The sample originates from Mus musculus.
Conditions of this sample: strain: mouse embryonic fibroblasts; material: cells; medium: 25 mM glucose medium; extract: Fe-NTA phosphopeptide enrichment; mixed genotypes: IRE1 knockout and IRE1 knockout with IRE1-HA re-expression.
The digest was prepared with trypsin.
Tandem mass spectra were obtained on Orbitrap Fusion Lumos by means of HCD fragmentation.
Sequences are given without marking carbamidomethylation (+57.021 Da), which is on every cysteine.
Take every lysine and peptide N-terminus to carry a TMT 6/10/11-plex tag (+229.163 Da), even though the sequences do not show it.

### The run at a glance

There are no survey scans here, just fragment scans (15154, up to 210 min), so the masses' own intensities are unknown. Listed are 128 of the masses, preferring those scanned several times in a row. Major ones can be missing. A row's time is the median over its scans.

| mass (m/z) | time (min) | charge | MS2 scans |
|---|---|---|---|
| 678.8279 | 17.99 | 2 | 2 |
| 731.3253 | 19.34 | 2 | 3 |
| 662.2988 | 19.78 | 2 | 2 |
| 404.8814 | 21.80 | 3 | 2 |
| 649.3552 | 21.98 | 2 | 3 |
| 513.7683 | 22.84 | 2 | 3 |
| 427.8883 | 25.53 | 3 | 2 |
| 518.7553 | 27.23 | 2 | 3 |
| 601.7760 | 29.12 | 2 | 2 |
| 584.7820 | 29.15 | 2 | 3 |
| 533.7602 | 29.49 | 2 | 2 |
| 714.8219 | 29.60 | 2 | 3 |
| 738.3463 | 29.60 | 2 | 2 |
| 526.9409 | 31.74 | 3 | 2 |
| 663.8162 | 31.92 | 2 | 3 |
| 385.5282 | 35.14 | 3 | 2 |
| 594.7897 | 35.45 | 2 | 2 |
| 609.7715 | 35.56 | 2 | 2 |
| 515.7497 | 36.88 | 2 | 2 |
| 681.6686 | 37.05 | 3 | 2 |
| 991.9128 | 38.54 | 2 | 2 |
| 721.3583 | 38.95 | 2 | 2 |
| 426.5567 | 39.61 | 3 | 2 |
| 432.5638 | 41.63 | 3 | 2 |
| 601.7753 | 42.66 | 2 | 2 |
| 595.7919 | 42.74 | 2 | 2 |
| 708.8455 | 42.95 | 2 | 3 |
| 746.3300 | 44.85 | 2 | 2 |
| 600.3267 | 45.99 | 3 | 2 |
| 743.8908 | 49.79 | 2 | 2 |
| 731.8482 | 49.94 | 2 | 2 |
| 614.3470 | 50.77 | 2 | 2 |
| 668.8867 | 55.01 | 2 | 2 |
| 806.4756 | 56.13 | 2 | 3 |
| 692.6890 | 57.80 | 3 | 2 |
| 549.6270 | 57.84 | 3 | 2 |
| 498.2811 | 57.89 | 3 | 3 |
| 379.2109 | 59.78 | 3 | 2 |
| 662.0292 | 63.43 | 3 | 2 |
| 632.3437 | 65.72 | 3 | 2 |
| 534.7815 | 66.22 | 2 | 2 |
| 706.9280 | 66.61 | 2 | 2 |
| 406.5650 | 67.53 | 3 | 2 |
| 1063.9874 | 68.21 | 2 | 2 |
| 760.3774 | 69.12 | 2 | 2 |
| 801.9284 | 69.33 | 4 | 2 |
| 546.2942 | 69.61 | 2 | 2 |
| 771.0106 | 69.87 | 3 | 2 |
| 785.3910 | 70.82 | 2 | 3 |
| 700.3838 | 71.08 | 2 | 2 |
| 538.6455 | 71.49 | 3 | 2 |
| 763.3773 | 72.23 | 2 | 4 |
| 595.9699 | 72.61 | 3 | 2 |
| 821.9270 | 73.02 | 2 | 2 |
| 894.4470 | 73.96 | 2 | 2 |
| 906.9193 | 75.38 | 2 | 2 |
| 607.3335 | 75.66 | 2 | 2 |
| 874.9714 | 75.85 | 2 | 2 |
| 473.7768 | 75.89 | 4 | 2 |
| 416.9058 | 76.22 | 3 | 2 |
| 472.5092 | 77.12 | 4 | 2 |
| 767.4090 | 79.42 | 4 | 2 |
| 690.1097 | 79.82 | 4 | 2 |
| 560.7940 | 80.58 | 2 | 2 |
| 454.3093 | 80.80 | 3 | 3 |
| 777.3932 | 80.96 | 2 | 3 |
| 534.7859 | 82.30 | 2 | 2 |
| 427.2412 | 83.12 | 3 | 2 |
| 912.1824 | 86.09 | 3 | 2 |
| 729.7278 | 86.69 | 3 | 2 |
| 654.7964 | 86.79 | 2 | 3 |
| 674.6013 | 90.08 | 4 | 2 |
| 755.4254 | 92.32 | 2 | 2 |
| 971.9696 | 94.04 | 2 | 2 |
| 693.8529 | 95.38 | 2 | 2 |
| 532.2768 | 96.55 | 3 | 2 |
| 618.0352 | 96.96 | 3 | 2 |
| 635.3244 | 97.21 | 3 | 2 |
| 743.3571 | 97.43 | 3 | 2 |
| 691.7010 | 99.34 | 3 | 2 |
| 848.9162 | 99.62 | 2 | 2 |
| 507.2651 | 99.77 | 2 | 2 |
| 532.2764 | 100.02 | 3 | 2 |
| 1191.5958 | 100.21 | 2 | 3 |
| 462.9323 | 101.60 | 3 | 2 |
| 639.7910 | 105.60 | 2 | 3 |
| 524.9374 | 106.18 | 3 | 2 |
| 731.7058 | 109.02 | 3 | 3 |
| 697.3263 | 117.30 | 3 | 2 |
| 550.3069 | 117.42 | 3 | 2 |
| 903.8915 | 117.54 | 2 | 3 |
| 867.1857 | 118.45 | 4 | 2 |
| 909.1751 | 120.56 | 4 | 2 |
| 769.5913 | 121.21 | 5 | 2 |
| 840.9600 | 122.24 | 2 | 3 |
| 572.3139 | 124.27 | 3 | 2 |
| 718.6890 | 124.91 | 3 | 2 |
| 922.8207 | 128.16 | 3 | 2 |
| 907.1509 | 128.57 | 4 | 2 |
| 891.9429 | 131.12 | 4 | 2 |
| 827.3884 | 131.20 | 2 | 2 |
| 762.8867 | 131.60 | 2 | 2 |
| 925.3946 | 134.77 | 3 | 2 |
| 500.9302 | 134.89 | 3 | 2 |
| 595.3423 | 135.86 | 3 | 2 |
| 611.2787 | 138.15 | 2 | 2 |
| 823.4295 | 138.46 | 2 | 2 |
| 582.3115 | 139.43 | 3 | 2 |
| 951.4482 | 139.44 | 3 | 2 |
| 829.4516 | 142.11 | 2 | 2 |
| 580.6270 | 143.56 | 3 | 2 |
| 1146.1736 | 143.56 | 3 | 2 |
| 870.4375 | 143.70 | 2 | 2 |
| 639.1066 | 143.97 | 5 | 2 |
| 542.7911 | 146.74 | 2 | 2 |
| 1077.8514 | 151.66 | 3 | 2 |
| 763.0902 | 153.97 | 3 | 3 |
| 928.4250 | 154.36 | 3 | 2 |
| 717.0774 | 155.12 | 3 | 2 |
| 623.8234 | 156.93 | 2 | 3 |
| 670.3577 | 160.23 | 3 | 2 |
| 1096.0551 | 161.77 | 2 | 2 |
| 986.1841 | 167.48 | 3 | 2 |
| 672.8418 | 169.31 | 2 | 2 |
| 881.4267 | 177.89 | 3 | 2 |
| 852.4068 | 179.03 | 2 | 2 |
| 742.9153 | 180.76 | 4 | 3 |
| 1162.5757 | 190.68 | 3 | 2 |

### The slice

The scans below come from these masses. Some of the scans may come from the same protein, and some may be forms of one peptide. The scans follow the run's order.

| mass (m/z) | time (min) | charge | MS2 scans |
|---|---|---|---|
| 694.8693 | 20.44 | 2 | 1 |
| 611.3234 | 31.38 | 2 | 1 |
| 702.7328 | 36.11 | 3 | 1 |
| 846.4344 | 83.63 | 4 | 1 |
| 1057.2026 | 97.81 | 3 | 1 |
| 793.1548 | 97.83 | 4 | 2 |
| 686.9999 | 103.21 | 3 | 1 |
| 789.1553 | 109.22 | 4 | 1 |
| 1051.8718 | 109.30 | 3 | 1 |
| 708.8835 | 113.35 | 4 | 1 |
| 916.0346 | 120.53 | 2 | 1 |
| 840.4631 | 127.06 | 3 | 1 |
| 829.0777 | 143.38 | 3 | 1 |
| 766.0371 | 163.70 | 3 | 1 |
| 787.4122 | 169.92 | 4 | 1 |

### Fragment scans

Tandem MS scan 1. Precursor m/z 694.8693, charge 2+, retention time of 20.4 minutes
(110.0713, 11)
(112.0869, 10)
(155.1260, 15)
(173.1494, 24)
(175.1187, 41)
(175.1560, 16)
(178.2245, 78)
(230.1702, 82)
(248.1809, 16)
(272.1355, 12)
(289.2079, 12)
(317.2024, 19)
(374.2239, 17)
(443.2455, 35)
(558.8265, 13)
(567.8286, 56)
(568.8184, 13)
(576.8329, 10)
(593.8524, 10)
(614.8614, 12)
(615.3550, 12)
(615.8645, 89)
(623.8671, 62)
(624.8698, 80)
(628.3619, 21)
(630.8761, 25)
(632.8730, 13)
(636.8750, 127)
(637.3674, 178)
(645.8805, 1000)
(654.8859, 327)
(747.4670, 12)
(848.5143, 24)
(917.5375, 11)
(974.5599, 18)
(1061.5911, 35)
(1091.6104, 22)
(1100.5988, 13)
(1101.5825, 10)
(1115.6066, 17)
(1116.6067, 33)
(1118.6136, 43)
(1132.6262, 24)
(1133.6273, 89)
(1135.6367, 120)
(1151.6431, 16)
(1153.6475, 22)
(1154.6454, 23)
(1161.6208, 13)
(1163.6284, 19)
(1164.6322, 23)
Fragment ions: 175.12 = y(1) | 747.47 = y(4) | 848.51 = y(5) | 317.20 = b(1) | 374.22 = b(2) | 272.14 = y(2)-NH3 | 917.54 = y(6)-H3PO4 | 974.56 = y(7)-H3PO4 | 443.25 = b(3)-H3PO4 | 558.83 = b(7)-H3PO4++ | 289.21 = a(1) | 645.88 = precursor-H3PO4++ | 112.09 = imm R-NH3 | 230.17 = tag ion
Shortlist:
  SGS[+79.9663]TTKNR [near certain]
From: Eukaryotic translation initiation factor 4E (Eif4e, P63073)

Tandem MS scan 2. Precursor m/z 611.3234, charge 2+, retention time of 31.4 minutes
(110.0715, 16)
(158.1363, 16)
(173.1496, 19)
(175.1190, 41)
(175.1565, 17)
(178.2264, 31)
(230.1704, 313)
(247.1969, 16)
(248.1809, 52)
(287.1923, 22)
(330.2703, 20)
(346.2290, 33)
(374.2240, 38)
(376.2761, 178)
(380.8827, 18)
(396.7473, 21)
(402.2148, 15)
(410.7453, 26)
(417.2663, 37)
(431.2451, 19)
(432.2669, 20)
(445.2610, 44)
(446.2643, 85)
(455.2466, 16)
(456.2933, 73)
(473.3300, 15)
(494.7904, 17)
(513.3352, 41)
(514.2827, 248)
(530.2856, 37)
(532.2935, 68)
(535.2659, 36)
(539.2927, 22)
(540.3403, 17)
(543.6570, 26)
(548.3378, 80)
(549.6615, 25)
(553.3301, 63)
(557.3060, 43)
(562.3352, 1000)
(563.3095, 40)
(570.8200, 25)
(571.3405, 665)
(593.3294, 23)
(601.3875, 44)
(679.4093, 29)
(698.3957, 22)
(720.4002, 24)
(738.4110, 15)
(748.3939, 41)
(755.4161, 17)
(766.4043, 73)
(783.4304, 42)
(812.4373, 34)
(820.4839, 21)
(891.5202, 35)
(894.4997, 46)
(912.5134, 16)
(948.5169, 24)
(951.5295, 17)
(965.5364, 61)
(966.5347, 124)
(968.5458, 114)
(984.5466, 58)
Fragment ions: 376.28 = y(1) | 513.34 = y(2) | 287.19 = b(1) | 374.22 = b(2) | 445.26 = b(3) | 679.41 = y(4)-H3PO4 | 514.28 = b(4)-H3PO4 | 748.39 = b(6)-H3PO4 | 346.23 = a(2) | 417.27 = a(3) | 562.34 = precursor-H3PO4++ | 110.07 = imm H | 230.17 = tag ion
Shortlist:
  GSAS[+79.9663]PHK [near certain]
From: CXXC-type zinc finger protein 1 (Cxxc1, Q9CWW7)

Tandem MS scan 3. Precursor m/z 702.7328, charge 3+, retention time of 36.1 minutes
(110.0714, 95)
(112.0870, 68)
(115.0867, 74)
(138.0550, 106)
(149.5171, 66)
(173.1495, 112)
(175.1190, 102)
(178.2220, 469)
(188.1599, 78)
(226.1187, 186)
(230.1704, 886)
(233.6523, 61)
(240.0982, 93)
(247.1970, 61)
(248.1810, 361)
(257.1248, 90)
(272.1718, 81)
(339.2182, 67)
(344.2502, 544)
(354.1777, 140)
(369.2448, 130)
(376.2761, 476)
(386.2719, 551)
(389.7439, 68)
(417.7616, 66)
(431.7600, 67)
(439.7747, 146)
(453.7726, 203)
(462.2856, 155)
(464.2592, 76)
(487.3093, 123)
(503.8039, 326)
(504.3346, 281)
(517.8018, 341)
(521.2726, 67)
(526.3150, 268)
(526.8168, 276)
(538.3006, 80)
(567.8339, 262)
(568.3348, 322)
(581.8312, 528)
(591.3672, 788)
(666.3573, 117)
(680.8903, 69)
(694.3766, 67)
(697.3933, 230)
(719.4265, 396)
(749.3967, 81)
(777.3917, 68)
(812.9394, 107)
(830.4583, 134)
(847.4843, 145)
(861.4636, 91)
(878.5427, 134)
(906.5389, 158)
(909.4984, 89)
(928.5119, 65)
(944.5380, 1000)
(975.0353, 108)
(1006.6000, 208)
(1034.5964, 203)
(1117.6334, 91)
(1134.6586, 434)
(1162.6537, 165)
Fragment ions: 376.28 = y(1) | 504.33 = y(2) | 591.37 = y(3) | 719.43 = y(4) | 847.48 = y(5) | 944.54 = y(6) | 386.27 = b(1) | 339.22 = b(4)++ | 389.74 = b(5)++ | 906.54 = b(6) | 453.77 = b(6)++ | 1034.60 = b(7) | 517.80 = b(7)++ | 1162.65 = b(8) | 581.83 = b(8)++ | 487.31 = y(2)-NH3 | 830.46 = y(5)-NH3 | 464.26 = y(6)-NH3++ | 233.65 = b(2)-NH3++ | 878.54 = a(6) | 1006.60 = a(7) | 1134.66 = a(8) | 226.12 = int QP | 257.12 = int QQ | 354.18 = int QQP | 521.27 = int PPPTQ | 112.09 = imm R-NH3 | 230.17 = tag ion
Shortlist:
  RPPPTQQQPQQSQK [near certain]
From: CXXC-type zinc finger protein 1 (Cxxc1, Q9CWW7)

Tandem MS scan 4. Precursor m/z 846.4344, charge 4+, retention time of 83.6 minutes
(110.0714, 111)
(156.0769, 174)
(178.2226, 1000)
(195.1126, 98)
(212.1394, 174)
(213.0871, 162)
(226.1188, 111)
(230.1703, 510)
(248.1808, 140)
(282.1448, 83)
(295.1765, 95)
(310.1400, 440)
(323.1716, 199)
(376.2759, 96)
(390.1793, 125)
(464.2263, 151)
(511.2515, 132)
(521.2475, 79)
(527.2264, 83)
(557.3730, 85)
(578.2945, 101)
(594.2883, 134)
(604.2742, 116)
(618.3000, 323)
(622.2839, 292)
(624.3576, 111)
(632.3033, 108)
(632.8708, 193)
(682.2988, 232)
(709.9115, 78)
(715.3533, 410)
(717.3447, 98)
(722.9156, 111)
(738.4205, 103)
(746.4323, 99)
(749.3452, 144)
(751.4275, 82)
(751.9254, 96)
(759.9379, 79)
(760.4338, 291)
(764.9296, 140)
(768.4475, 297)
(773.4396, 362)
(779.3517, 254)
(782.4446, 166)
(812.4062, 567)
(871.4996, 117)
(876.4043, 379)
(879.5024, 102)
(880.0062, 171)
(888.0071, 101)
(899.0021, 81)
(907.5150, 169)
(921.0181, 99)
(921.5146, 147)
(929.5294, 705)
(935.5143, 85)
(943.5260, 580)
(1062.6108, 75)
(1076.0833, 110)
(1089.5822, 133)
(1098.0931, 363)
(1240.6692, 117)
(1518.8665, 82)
Fragment ions: 156.08 = y(1) | 682.30 = y(6) | 779.35 = y(7) | 390.18 = y(7)++ | 876.40 = y(8) | 749.35 = y(14)++ | 632.87 = b(10)++ | 782.44 = b(13)++ | 879.50 = b(15)++ | 943.53 = b(16)++ | 1098.09 = b(19)++ | 464.23 = y(4)-CH4SO | 521.25 = y(5)-CH4SO | 618.30 = y(6)-CH4SO | 715.35 = y(7)-CH4SO | 812.41 = y(8)-CH4SO | 717.34 = y(14)-CH4SO++ | 624.36 = b(10)-NH3++ | 722.92 = b(12)-H2O++ | 773.44 = b(13)-H2O++ | 1089.58 = b(19)-NH3++ | 310.14 = int PPD | 323.17 = int PPQ | 527.23 = int PGPM[+15.9949]Q | 622.28 = int PPDPSQ | 632.30 = int PPQPPD | 110.07 = imm H | 230.17 = tag ion | 880.01 = b(15)++ iso1
Shortlist:
  GRRPTTPAPTPTTPPQPPDPSQPPPGPM[+15.9949]QH [very likely]
From: E3 ubiquitin-protein ligase PPP1R11 (Ppp1r11, Q8K1L5)

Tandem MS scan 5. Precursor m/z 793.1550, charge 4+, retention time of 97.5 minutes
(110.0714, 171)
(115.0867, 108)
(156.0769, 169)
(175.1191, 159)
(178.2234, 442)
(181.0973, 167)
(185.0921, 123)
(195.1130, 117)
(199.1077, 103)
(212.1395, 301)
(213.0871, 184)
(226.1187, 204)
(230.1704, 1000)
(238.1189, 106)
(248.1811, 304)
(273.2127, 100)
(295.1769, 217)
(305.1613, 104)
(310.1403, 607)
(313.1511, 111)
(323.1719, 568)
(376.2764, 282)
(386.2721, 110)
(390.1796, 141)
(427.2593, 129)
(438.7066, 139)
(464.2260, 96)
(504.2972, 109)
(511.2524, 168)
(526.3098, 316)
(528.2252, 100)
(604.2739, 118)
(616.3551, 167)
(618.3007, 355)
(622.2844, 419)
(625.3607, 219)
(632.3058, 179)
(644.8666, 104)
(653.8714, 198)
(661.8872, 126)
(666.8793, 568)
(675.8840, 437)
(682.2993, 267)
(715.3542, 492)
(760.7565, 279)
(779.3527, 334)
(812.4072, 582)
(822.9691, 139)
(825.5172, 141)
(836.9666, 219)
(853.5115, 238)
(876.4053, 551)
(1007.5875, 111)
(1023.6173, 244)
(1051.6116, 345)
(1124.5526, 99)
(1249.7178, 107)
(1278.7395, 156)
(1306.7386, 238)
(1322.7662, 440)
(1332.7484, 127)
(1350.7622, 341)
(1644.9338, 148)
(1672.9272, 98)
Compared with scan 4, the neutral mass is about 213.12 Da lighter. Recurring here: that scan's y(1), y(6), y(7), y(7)++ and y(8). Shifted by that mass, divided by the ion's charge: scan 4's b(10)++ to 526.31 (b(8)++ here), b(13)++ to 675.88 (b(11)++ here), b(16)++ to 836.97 (b(14)++ here).
Fragment ions: 156.08 = y(1) | 528.23 = y(4) | 682.30 = y(6) | 779.35 = y(7) | 390.18 = y(7)++ | 876.41 = y(8) | 438.71 = y(8)++ | 386.27 = b(1) | 853.51 = b(6) | 427.26 = b(6)++ | 1051.61 = b(8) | 526.31 = b(8)++ | 1249.72 = b(10) | 625.36 = b(10)++ | 1350.76 = b(11) | 675.88 = b(11)++ | 1672.93 = b(14) | 836.97 = b(14)++ | 464.23 = y(4)-CH4SO | 618.30 = y(6)-CH4SO | 715.35 = y(7)-CH4SO | 812.41 = y(8)-CH4SO | 1124.55 = y(11)-CH4SO | 616.36 = b(10)-H2O++ | 1332.75 = b(11)-H2O | 666.88 = b(11)-H2O++ | 825.52 = a(6) | 1023.62 = a(8) | 1322.77 = a(11) | 1644.93 = a(14) | 310.14 = int PPD | 313.15 = int PSQ | 323.17 = int PPQ | 622.28 = int PPDPSQ | 632.31 = int PPQPPD | 110.07 = imm H | 230.17 = tag ion
Shortlist:
  RPTTPAPTPTTPPQPPDPSQPPPGPM[+15.9949]QH [very likely]
From: E3 ubiquitin-protein ligase PPP1R11 (Ppp1r11, Q8K1L5)

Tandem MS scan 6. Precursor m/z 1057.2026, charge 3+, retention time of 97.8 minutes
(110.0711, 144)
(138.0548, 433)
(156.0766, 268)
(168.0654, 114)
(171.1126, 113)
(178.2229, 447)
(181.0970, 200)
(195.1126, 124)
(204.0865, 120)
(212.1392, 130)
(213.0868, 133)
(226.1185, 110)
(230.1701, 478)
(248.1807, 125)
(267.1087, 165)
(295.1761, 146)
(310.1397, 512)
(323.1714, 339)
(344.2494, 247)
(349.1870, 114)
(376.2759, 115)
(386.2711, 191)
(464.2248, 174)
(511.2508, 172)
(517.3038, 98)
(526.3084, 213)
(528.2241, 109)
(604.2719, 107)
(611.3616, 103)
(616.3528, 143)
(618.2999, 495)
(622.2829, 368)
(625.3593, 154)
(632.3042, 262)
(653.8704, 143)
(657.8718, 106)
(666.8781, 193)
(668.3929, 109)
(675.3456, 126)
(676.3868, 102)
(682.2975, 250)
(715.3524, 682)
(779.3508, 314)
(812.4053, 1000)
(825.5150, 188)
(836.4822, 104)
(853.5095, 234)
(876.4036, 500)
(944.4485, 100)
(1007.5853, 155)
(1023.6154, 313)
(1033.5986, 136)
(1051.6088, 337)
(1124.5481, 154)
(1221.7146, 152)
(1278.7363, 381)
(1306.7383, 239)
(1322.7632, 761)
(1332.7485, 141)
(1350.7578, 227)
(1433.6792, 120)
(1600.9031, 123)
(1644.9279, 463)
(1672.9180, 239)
Same neutral mass as scan 5, at another charge and at about the same time. Shared peaks include that scan's b(10)++, b(11), b(14), y(1), y(4), y(6), y(7) and y(8).
Fragment ions: 156.08 = y(1) | 528.22 = y(4) | 682.30 = y(6) | 779.35 = y(7) | 876.40 = y(8) | 386.27 = b(1) | 853.51 = b(6) | 1051.61 = b(8) | 526.31 = b(8)++ | 625.36 = b(10)++ | 1350.76 = b(11) | 1672.92 = b(14) | 267.11 = y(2)-NH3 | 464.22 = y(4)-CH4SO | 618.30 = y(6)-CH4SO | 715.35 = y(7)-CH4SO | 812.41 = y(8)-CH4SO | 1124.55 = y(11)-CH4SO | 1433.68 = y(14)-CH4SO | 668.39 = b(4)-NH3 | 836.48 = b(6)-NH3 | 1033.60 = b(8)-H2O | 517.30 = b(8)-H2O++ | 616.35 = b(10)-H2O++ | 1332.75 = b(11)-H2O | 666.88 = b(11)-H2O++ | 825.52 = a(6) | 1023.62 = a(8) | 1322.76 = a(11) | 1644.93 = a(14) | 310.14 = int PPD | 323.17 = int PPQ | 349.19 = int PPPG | 622.28 = int PPDPSQ | 632.30 = int PPQPPD | 110.07 = imm H | 230.17 = tag ion
Shortlist:
  RPTTPAPTPTTPPQPPDPSQPPPGPM[+15.9949]QH [very likely]
From: E3 ubiquitin-protein ligase PPP1R11 (Ppp1r11, Q8K1L5)

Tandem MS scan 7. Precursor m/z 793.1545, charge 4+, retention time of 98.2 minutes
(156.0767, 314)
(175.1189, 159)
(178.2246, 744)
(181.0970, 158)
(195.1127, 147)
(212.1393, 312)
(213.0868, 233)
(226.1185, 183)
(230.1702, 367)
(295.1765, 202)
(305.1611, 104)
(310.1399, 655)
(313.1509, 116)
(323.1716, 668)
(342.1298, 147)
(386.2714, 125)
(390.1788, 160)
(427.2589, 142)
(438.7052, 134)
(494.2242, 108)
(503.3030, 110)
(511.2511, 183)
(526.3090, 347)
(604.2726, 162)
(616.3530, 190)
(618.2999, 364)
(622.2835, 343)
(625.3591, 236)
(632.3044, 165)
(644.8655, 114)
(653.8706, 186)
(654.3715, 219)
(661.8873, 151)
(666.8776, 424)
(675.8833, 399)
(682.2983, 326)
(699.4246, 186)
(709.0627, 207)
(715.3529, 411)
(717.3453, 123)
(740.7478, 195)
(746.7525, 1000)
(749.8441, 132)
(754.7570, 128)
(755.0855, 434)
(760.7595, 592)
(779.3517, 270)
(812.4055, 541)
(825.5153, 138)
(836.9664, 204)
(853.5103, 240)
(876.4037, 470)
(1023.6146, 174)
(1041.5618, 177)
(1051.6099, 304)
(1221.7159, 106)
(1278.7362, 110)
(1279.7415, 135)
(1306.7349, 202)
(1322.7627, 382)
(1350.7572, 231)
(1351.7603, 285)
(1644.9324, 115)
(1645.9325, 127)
The same precursor as scan 5. Recurring here: scan 5's b(11)++, b(14)++, y(1), y(6), y(7), y(7)++, y(8) and y(8)++.
Fragment ions: 156.08 = y(1) | 682.30 = y(6) | 779.35 = y(7) | 390.18 = y(7)++ | 876.40 = y(8) | 438.71 = y(8)++ | 386.27 = b(1) | 853.51 = b(6) | 427.26 = b(6)++ | 1051.61 = b(8) | 526.31 = b(8)++ | 625.36 = b(10)++ | 1350.76 = b(11) | 675.88 = b(11)++ | 836.97 = b(14)++ | 618.30 = y(6)-CH4SO | 715.35 = y(7)-CH4SO | 812.41 = y(8)-CH4SO | 494.22 = y(9)-NH3++ | 616.35 = b(10)-H2O++ | 666.88 = b(11)-H2O++ | 825.52 = a(6) | 1023.61 = a(8) | 1322.76 = a(11) | 310.14 = int PPD | 313.15 = int PSQ | 323.17 = int PPQ | 622.28 = int PPDPSQ | 632.30 = int PPQPPD | 230.17 = tag ion | 1351.76 = b(11) iso1
Shortlist:
  RPTTPAPTPTTPPQPPDPSQPPPGPM[+15.9949]QH [very likely]
From: E3 ubiquitin-protein ligase PPP1R11 (Ppp1r11, Q8K1L5)

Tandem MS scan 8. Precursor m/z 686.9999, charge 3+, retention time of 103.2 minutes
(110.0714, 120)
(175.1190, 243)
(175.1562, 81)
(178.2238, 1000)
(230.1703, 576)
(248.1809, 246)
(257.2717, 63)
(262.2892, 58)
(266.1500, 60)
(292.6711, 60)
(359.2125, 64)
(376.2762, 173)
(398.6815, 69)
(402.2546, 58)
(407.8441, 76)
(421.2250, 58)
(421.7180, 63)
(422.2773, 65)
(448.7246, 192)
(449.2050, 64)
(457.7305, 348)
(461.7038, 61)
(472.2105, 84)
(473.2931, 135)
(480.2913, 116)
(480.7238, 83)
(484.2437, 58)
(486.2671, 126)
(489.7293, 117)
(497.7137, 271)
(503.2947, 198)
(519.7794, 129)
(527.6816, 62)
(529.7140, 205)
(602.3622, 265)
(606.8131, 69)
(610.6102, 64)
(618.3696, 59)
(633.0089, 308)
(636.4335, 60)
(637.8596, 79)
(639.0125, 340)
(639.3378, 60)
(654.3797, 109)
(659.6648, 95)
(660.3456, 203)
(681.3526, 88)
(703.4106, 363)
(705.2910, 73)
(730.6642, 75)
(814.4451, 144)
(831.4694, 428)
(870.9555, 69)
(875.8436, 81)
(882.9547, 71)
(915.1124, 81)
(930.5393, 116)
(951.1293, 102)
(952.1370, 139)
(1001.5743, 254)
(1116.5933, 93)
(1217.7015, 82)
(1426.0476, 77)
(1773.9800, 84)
Fragment ions: 175.12 = y(1) | 503.29 = y(5) | 602.36 = y(6) | 703.41 = y(7) | 831.47 = y(8) | 930.54 = y(9) | 1001.57 = y(10) | 1116.59 = y(11) | 359.21 = b(1) | 398.68 = b(5)++ | 529.71 = b(7)++ | 486.27 = y(5)-NH3 | 814.45 = y(8)-NH3 | 292.67 = b(3)-H3PO4++ | 480.72 = b(7)-H3PO4++ | 230.17 = tag ion
Shortlist:
  ERS[+79.9663]GGM[+15.9949]DAVQTVTGGLR [near certain]
From: EH domain-containing protein 4 (Ehd4, Q9EQP2)

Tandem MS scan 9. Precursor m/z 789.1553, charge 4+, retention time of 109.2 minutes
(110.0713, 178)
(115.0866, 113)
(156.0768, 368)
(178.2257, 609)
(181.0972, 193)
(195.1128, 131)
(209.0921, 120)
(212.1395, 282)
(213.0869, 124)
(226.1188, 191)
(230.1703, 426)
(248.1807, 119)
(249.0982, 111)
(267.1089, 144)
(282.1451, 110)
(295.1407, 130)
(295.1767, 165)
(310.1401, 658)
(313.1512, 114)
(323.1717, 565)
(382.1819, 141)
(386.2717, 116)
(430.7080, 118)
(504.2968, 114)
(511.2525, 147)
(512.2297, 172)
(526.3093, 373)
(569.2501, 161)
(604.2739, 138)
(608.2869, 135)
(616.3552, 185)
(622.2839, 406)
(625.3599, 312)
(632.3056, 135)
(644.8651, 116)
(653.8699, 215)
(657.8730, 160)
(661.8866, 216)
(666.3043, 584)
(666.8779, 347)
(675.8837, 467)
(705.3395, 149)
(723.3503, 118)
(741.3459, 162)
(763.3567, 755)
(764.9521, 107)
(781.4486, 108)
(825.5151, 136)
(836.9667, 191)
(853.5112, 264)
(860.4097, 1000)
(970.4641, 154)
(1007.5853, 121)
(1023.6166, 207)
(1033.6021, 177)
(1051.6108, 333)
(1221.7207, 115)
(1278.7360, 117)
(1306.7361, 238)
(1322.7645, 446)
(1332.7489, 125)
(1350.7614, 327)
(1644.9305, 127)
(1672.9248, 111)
Against scan 6, the neutral mass is about 15.99 Da lighter. The peaks in common include that scan's b(1), b(6), b(8), b(8)++, b(10)++, b(11), b(14) and y(1). Moved by the same mass: scan 6's y(4) to 512.23, y(6) to 666.30, y(7) to 763.36, y(8) to 860.41.
Fragment ions: 156.08 = y(1) | 512.23 = y(4) | 569.25 = y(5) | 666.30 = y(6) | 763.36 = y(7) | 382.18 = y(7)++ | 860.41 = y(8) | 430.71 = y(8)++ | 741.35 = y(14)++ | 386.27 = b(1) | 853.51 = b(6) | 1051.61 = b(8) | 526.31 = b(8)++ | 625.36 = b(10)++ | 1350.76 = b(11) | 675.88 = b(11)++ | 1672.92 = b(14) | 836.97 = b(14)++ | 267.11 = y(2)-NH3 | 1033.60 = b(8)-H2O | 616.36 = b(10)-H2O++ | 1332.75 = b(11)-H2O | 666.88 = b(11)-H2O++ | 825.52 = a(6) | 1023.62 = a(8) | 1322.76 = a(11) | 1644.93 = a(14) | 195.11 = int PP | 213.09 = int PD | 226.12 = int PQ | 295.14 = int PSQ-H2O | 310.14 = int PPD | 313.15 = int PSQ | 323.17 = int PPQ | 608.29 = int PPGPMQ | 622.28 = int PPDPSQ | 632.31 = int PPQPPD | 110.07 = imm H | 230.17 = tag ion
Shortlist:
  RPTTPAPTPTTPPQPPDPSQPPPGPMQH [very likely]
From: E3 ubiquitin-protein ligase PPP1R11 (Ppp1r11, Q8K1L5)

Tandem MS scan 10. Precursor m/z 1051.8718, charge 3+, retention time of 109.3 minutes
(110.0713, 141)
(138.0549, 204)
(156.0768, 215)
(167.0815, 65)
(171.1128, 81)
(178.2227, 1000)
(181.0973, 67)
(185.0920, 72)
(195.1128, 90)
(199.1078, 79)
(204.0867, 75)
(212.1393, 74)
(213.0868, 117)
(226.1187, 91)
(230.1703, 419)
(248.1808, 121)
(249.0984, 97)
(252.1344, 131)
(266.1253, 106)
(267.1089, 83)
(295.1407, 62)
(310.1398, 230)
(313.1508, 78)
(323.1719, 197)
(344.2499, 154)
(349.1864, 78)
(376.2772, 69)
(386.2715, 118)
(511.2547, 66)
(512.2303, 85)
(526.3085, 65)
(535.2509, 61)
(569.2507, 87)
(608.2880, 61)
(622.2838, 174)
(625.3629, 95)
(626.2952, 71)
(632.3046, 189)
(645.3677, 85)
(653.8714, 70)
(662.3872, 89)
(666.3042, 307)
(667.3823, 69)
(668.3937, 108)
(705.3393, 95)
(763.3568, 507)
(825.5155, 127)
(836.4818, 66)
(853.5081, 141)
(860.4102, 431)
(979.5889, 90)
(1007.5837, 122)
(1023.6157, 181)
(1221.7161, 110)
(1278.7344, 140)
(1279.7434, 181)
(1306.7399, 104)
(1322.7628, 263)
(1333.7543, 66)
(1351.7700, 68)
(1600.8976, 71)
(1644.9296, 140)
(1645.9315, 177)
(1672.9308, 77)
Same neutral mass as scan 9, in a different charge state and at about the same time. The peaks in common include that scan's b(10)++, b(14), y(1), y(4), y(5), y(6), y(7) and y(8).
Fragment ions: 156.08 = y(1) | 512.23 = y(4) | 569.25 = y(5) | 666.30 = y(6) | 763.36 = y(7) | 860.41 = y(8) | 386.27 = b(1) | 853.51 = b(6) | 526.31 = b(8)++ | 625.36 = b(10)++ | 1672.93 = b(14) | 266.13 = y(2)-H2O | 267.11 = y(2)-NH3 | 668.39 = b(4)-NH3 | 836.48 = b(6)-NH3 | 825.52 = a(6) | 1644.93 = a(14) | 252.13 = int PPG | 295.14 = int PSQ-H2O | 310.14 = int PPD | 313.15 = int PSQ | 323.17 = int PPQ | 349.19 = int PPPG | 535.25 = int PQPPD | 608.29 = int PPGPMQ | 622.28 = int PPDPSQ | 632.30 = int PPQPPD | 110.07 = imm H | 230.17 = tag ion | 1645.93 = a(14) iso1
Shortlist:
  RPTTPAPTPTTPPQPPDPSQPPPGPMQH [very likely]
From: E3 ubiquitin-protein ligase PPP1R11 (Ppp1r11, Q8K1L5)

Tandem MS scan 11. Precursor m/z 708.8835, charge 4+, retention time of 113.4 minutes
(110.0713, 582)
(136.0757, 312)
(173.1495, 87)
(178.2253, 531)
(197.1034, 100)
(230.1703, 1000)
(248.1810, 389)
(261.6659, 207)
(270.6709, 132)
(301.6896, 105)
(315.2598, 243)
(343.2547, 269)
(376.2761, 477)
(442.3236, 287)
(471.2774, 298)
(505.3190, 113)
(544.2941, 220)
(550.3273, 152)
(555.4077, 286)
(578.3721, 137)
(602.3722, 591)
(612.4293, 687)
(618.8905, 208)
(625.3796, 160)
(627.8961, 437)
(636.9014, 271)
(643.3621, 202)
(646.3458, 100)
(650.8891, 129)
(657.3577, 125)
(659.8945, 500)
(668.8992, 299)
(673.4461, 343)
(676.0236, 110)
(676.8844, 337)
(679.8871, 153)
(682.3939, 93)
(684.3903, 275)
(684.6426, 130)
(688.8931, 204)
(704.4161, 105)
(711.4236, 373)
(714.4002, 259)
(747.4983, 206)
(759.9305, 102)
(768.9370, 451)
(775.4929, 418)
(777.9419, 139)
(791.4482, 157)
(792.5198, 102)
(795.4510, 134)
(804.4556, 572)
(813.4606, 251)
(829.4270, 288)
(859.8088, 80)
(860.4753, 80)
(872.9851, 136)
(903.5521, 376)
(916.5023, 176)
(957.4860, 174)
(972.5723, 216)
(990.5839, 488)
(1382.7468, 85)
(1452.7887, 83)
Fragment ions: 376.28 = y(1) | 578.37 = y(3) | 343.25 = b(1) | 442.32 = b(2) | 555.41 = b(3) | 612.43 = b(4) | 775.49 = b(5) | 903.55 = b(6) | 990.58 = b(7) | 657.36 = b(10)++ | 704.42 = y(5)-H3PO4 | 791.45 = y(6)-H3PO4 | 625.38 = y(8)-H3PO4++ | 711.42 = y(10)-H3PO4++ | 768.94 = y(11)-H3PO4++ | 804.46 = y(12)-H3PO4++ | 872.99 = y(13)-H3PO4++ | 916.50 = y(14)-H3PO4++ | 972.57 = b(7)-H2O | 315.26 = a(1) | 747.50 = a(5) | 684.39 = precursor-H3PO4++++ | 110.07 = imm H | 136.08 = imm Y | 230.17 = tag ion | 684.64 = precursor-H3PO4++++ iso1
Shortlist:
  IVIGYQSHADTATKSGS[+79.9663]TTK [likely]
  IVIGYQSHADTATKS[+79.9663]GSTTK [long shot]
Too few site-determining ions to place the modification firmly.
From: Eukaryotic translation initiation factor 4E (Eif4e, P63073)

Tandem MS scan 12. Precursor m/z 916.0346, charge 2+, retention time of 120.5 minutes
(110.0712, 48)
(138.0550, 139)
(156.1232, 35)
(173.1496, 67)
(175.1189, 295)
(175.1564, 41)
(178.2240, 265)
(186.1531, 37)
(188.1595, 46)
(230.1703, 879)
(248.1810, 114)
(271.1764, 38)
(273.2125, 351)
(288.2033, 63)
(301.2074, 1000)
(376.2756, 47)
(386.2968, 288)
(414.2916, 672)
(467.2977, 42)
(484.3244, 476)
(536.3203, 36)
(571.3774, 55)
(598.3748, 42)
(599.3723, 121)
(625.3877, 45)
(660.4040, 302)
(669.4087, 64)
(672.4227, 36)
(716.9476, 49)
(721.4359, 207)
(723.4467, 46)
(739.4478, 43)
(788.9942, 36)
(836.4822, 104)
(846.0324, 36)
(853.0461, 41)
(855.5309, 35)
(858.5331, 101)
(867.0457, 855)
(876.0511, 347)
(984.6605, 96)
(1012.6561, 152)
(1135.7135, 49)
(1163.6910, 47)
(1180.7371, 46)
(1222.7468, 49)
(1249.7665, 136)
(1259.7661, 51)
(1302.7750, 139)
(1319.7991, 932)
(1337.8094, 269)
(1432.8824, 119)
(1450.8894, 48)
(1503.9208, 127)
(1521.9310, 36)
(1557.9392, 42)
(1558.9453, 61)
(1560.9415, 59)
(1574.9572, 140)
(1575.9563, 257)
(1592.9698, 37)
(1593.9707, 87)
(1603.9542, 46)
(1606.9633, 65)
Fragment ions: 175.12 = y(1) | 288.20 = y(2) | 484.32 = y(4) | 301.21 = b(1) | 414.29 = b(2) | 598.37 = b(4) | 1012.66 = b(6) | 1180.74 = b(8) | 271.18 = y(2)-NH3 | 467.30 = y(4)-NH3 | 721.44 = y(7)-H3PO4 | 1135.71 = y(9)-H3PO4 | 1222.75 = y(10)-H3PO4 | 1319.80 = y(11)-H3PO4 | 660.40 = y(11)-H3PO4++ | 1432.88 = y(12)-H3PO4 | 716.95 = y(12)-H3PO4++ | 1249.77 = b(9)-H3PO4 | 625.39 = b(9)-H3PO4++ | 723.45 = b(11)-H3PO4++ | 273.21 = a(1) | 386.30 = a(2) | 984.66 = a(6) | 867.05 = precursor-H3PO4++ | 599.37 = int PSGK | 230.17 = tag ion
Shortlist:
  AIPSGKPAS[+79.9663]PVLR [near certain]
From: DNA polymerase alpha catalytic subunit (Pola1, P33609)

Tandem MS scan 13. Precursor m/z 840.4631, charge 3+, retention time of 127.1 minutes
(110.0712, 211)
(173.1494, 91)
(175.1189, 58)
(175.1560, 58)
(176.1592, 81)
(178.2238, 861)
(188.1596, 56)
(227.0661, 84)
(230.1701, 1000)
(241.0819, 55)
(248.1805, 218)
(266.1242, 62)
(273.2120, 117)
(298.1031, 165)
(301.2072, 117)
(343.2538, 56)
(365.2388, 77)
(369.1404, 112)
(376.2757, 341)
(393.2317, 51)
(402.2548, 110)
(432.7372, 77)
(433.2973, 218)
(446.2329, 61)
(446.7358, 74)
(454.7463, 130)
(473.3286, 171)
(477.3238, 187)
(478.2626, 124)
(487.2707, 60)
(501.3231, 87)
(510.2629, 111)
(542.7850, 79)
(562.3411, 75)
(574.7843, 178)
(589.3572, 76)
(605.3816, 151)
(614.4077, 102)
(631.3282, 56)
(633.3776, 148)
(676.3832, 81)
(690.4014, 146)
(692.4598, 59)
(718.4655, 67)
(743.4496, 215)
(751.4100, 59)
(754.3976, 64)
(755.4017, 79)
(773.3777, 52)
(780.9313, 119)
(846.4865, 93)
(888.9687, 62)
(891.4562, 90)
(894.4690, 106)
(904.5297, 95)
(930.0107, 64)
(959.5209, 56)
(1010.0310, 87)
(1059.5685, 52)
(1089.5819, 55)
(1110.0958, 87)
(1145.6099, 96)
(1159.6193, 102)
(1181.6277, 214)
Fragment ions: 376.28 = y(1) | 433.30 = y(2) | 562.34 = y(3) | 633.38 = y(4) | 846.49 = y(6) | 780.93 = y(13)++ | 888.97 = y(15)++ | 1010.03 = y(17)++ | 1059.57 = y(18)++ | 1110.10 = y(19)++ | 301.21 = b(1) | 402.25 = b(2) | 501.32 = b(3) | 614.41 = b(4) | 743.45 = b(5) | 959.52 = b(7) | 894.47 = b(15)++ | 273.21 = a(1) | 473.33 = a(3) | 230.17 = tag ion
Shortlist:
  ATVLESEGTRESAINVAEGK [near certain]
From: Stomatin-like protein 2, mitochondrial (Stoml2, Q99JB2)

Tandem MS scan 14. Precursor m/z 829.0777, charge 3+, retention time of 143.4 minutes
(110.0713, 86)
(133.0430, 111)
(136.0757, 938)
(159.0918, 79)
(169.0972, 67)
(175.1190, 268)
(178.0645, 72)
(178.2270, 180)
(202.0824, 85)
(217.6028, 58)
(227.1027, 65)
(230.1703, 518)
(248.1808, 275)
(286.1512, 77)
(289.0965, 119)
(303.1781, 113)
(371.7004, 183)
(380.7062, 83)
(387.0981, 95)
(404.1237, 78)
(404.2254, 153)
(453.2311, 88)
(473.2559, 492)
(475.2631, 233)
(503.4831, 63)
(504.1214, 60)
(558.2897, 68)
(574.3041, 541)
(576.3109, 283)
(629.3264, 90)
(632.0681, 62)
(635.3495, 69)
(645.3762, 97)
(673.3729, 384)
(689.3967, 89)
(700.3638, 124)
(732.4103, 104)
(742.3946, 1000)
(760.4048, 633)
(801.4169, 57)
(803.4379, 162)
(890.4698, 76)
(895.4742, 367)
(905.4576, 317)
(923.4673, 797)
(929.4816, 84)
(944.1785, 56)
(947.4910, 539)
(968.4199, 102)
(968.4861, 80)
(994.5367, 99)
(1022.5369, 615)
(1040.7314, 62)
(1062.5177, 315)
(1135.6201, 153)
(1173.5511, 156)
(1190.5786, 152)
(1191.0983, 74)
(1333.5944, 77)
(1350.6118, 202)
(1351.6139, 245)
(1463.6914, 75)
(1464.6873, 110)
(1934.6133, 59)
Fragment ions: 175.12 = y(1) | 303.18 = y(2) | 404.23 = y(3) | 475.26 = y(4) | 576.31 = y(5) | 689.40 = y(6) | 803.44 = y(7) | 890.47 = y(8) | 947.49 = y(9) | 1062.52 = y(10) | 1190.58 = y(11) | 1350.61 = y(12) | 1463.69 = y(13) | 473.26 = b(3) | 574.30 = b(4) | 673.37 = b(5) | 760.40 = b(6) | 923.47 = b(7) | 1022.54 = b(8) | 1135.62 = b(9) | 286.15 = y(2)-NH3 | 929.48 = y(9)-H2O | 1173.55 = y(11)-NH3 | 742.39 = b(6)-H2O | 905.46 = b(7)-H2O | 645.38 = a(5) | 732.41 = a(6) | 895.47 = a(7) | 994.54 = a(8) | 202.08 = int SN | 289.10 = int CQ | 404.12 = int CQD | 133.04 = imm C(cam) | 136.08 = imm Y | 230.17 = tag ion | 1351.61 = y(12) iso1 | 1464.69 = y(13) iso1
Shortlist:
  AGDTVSYVICQDGSNLTATQR [near certain]
From: DNA polymerase alpha catalytic subunit (Pola1, P33609)

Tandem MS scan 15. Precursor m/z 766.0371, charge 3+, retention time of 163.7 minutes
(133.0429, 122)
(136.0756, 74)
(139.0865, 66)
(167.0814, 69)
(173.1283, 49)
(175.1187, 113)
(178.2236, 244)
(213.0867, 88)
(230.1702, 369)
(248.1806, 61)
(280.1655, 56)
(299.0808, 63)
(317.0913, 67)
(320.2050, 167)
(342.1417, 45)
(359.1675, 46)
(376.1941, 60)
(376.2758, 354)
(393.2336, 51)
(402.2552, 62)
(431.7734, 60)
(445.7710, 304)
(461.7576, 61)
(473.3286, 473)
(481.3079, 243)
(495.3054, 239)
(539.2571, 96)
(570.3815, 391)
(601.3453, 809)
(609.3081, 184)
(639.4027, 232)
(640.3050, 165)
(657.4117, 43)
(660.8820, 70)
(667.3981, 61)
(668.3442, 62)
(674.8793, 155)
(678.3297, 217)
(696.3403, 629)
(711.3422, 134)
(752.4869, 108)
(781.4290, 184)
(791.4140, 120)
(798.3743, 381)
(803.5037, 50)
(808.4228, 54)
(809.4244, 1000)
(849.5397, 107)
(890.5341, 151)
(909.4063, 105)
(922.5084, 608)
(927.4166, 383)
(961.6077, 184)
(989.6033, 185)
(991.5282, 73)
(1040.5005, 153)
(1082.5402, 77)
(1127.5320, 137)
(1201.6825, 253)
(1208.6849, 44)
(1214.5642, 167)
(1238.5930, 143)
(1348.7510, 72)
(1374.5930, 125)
Fragment ions: 175.12 = y(1) | 376.19 = y(3) | 539.26 = y(4) | 640.31 = y(5) | 711.34 = y(6) | 798.37 = y(7) | 927.42 = y(8) | 1040.50 = y(9) | 1127.53 = y(10) | 1214.56 = y(11) | 1374.59 = y(12) | 393.23 = b(1) | 609.31 = b(3) | 696.34 = b(4) | 809.42 = b(5) | 922.51 = b(6) | 1082.54 = b(7) | 359.17 = y(3)-NH3 | 909.41 = y(8)-H2O | 678.33 = b(4)-H2O | 791.41 = b(5)-H2O | 1238.59 = b(9)-H2O | 668.34 = a(4) | 781.43 = a(5) | 133.04 = imm C(cam) | 136.08 = imm Y | 230.17 = tag ion
Shortlist:
  YSESLLCSSLESATYSNR [near certain]
From: Mitochondrial import receptor subunit TOM34 (Tomm34, Q9CYG7)

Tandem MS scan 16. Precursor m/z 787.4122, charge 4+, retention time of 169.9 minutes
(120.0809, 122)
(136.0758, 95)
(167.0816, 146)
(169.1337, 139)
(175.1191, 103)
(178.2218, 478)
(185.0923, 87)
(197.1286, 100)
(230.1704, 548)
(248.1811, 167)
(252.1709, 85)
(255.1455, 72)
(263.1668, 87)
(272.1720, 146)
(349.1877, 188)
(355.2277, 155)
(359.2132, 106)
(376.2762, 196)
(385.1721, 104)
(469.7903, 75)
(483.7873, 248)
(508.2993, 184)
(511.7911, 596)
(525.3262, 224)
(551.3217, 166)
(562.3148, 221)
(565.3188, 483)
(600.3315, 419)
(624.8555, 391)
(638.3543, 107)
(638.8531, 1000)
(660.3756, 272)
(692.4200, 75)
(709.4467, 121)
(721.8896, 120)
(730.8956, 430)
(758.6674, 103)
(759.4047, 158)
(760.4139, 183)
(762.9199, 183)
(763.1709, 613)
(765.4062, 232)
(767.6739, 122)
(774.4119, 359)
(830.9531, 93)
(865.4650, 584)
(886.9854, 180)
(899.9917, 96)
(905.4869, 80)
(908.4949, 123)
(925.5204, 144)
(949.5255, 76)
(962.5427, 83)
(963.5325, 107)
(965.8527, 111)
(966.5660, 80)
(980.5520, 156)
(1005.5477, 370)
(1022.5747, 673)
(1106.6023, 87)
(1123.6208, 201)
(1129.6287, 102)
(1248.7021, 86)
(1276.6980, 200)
Fragment ions: 175.12 = y(1) | 272.17 = y(2) | 525.33 = y(4) | 263.17 = y(4)++ | 709.45 = y(6) | 355.23 = y(6)++ | 925.52 = y(8) | 1022.57 = y(9) | 511.79 = y(9)++ | 1123.62 = y(10) | 562.31 = y(10)++ | 660.38 = y(12)++ | 359.21 = b(1) | 966.57 = b(4) | 483.79 = b(4)++ | 1129.63 = b(5) | 565.32 = b(5)++ | 1276.70 = b(6) | 638.85 = b(6)++ | 730.90 = b(8)++ | 774.41 = b(9)++ | 830.95 = b(10)++ | 255.15 = y(2)-NH3 | 508.30 = y(4)-NH3 | 692.42 = y(6)-NH3 | 908.49 = y(8)-NH3 | 1005.55 = y(9)-NH3 | 1106.60 = y(10)-NH3 | 886.99 = y(17)-H3PO4++ | 721.89 = b(8)-H2O++ | 765.41 = b(9)-H2O++ | 865.47 = b(11)-H3PO4++ | 963.53 = b(13)-H3PO4++ | 1248.70 = a(6) | 762.92 = precursor-H3PO4++++ | 167.08 = int PS-H2O | 169.13 = int PV-CO | 185.09 = int PS | 197.13 = int PV | 385.17 = int PSEA | 120.08 = imm F | 136.08 = imm Y | 230.17 = tag ion | 763.17 = precursor-H3PO4++++ iso1
Shortlist:
  ESYKYFPSSLS[+79.9663]PVTPSEALPRPR [very likely]
  ESYKYFPSS[+79.9663]LSPVTPSEALPRPR [long shot]
  ESYKYFPS[+79.9663]SLSPVTPSEALPRPR [long shot]
Too few site-determining ions to place the modification firmly.
From: CXXC-type zinc finger protein 1 (Cxxc1, Q9CWW7)

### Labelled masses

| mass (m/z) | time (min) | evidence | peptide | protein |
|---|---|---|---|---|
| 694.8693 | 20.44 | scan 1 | SGS[+79.9663]TTKNR | Eif4e |
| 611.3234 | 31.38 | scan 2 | GSAS[+79.9663]PHK | Cxxc1 |
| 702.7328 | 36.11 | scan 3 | RPPPTQQQPQQSQK | Cxxc1 |
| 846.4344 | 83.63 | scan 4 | GRRPTTPAPTPTTPPQPPDPSQPPPGPM[+15.9949]QH | Ppp1r11 |
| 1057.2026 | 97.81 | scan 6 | RPTTPAPTPTTPPQPPDPSQPPPGPM[+15.9949]QH | Ppp1r11 |
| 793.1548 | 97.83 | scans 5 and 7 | RPTTPAPTPTTPPQPPDPSQPPPGPM[+15.9949]QH | Ppp1r11 |
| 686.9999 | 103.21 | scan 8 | ERS[+79.9663]GGM[+15.9949]DAVQTVTGGLR | Ehd4 |
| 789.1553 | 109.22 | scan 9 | RPTTPAPTPTTPPQPPDPSQPPPGPMQH | Ppp1r11 |
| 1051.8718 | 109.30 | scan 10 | RPTTPAPTPTTPPQPPDPSQPPPGPMQH | Ppp1r11 |
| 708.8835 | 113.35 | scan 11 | IVIGYQSHADTATKSGS[+79.9663]TTK (site uncertain) | Eif4e |
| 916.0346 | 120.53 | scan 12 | AIPSGKPAS[+79.9663]PVLR | Pola1 |
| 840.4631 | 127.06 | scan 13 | ATVLESEGTRESAINVAEGK | Stoml2 |
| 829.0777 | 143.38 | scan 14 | AGDTVSYVICQDGSNLTATQR | Pola1 |
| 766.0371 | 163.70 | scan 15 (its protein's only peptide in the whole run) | YSESLLCSSLESATYSNR | Tomm34 (rests on one peptide) |
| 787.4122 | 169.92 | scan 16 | ESYKYFPSSLS[+79.9663]PVTPSEALPRPR (site uncertain) | Cxxc1 |

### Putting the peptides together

- Scans 1 and 11: 2 peptides of Eukaryotic translation initiation factor 4E (Eif4e, P63073). These scans cover residues 193-214 of its 217 residues.
- Scans 2, 3 and 16: 3 peptides of CXXC-type zinc finger protein 1 (Cxxc1, Q9CWW7). These scans cover residues 135-141 and 218-254 of its 660 residues.
- Scans 4, 5, 6, 7, 9 and 10: 2 peptides of E3 ubiquitin-protein ligase PPP1R11 (Ppp1r11, Q8K1L5). These scans cover residues 102-131 of its 131 residues.
- Scans 12 and 14: 2 peptides of DNA polymerase alpha catalytic subunit (Pola1, P33609). These scans cover residues 207-219 and 1175-1195 of its 1465 residues.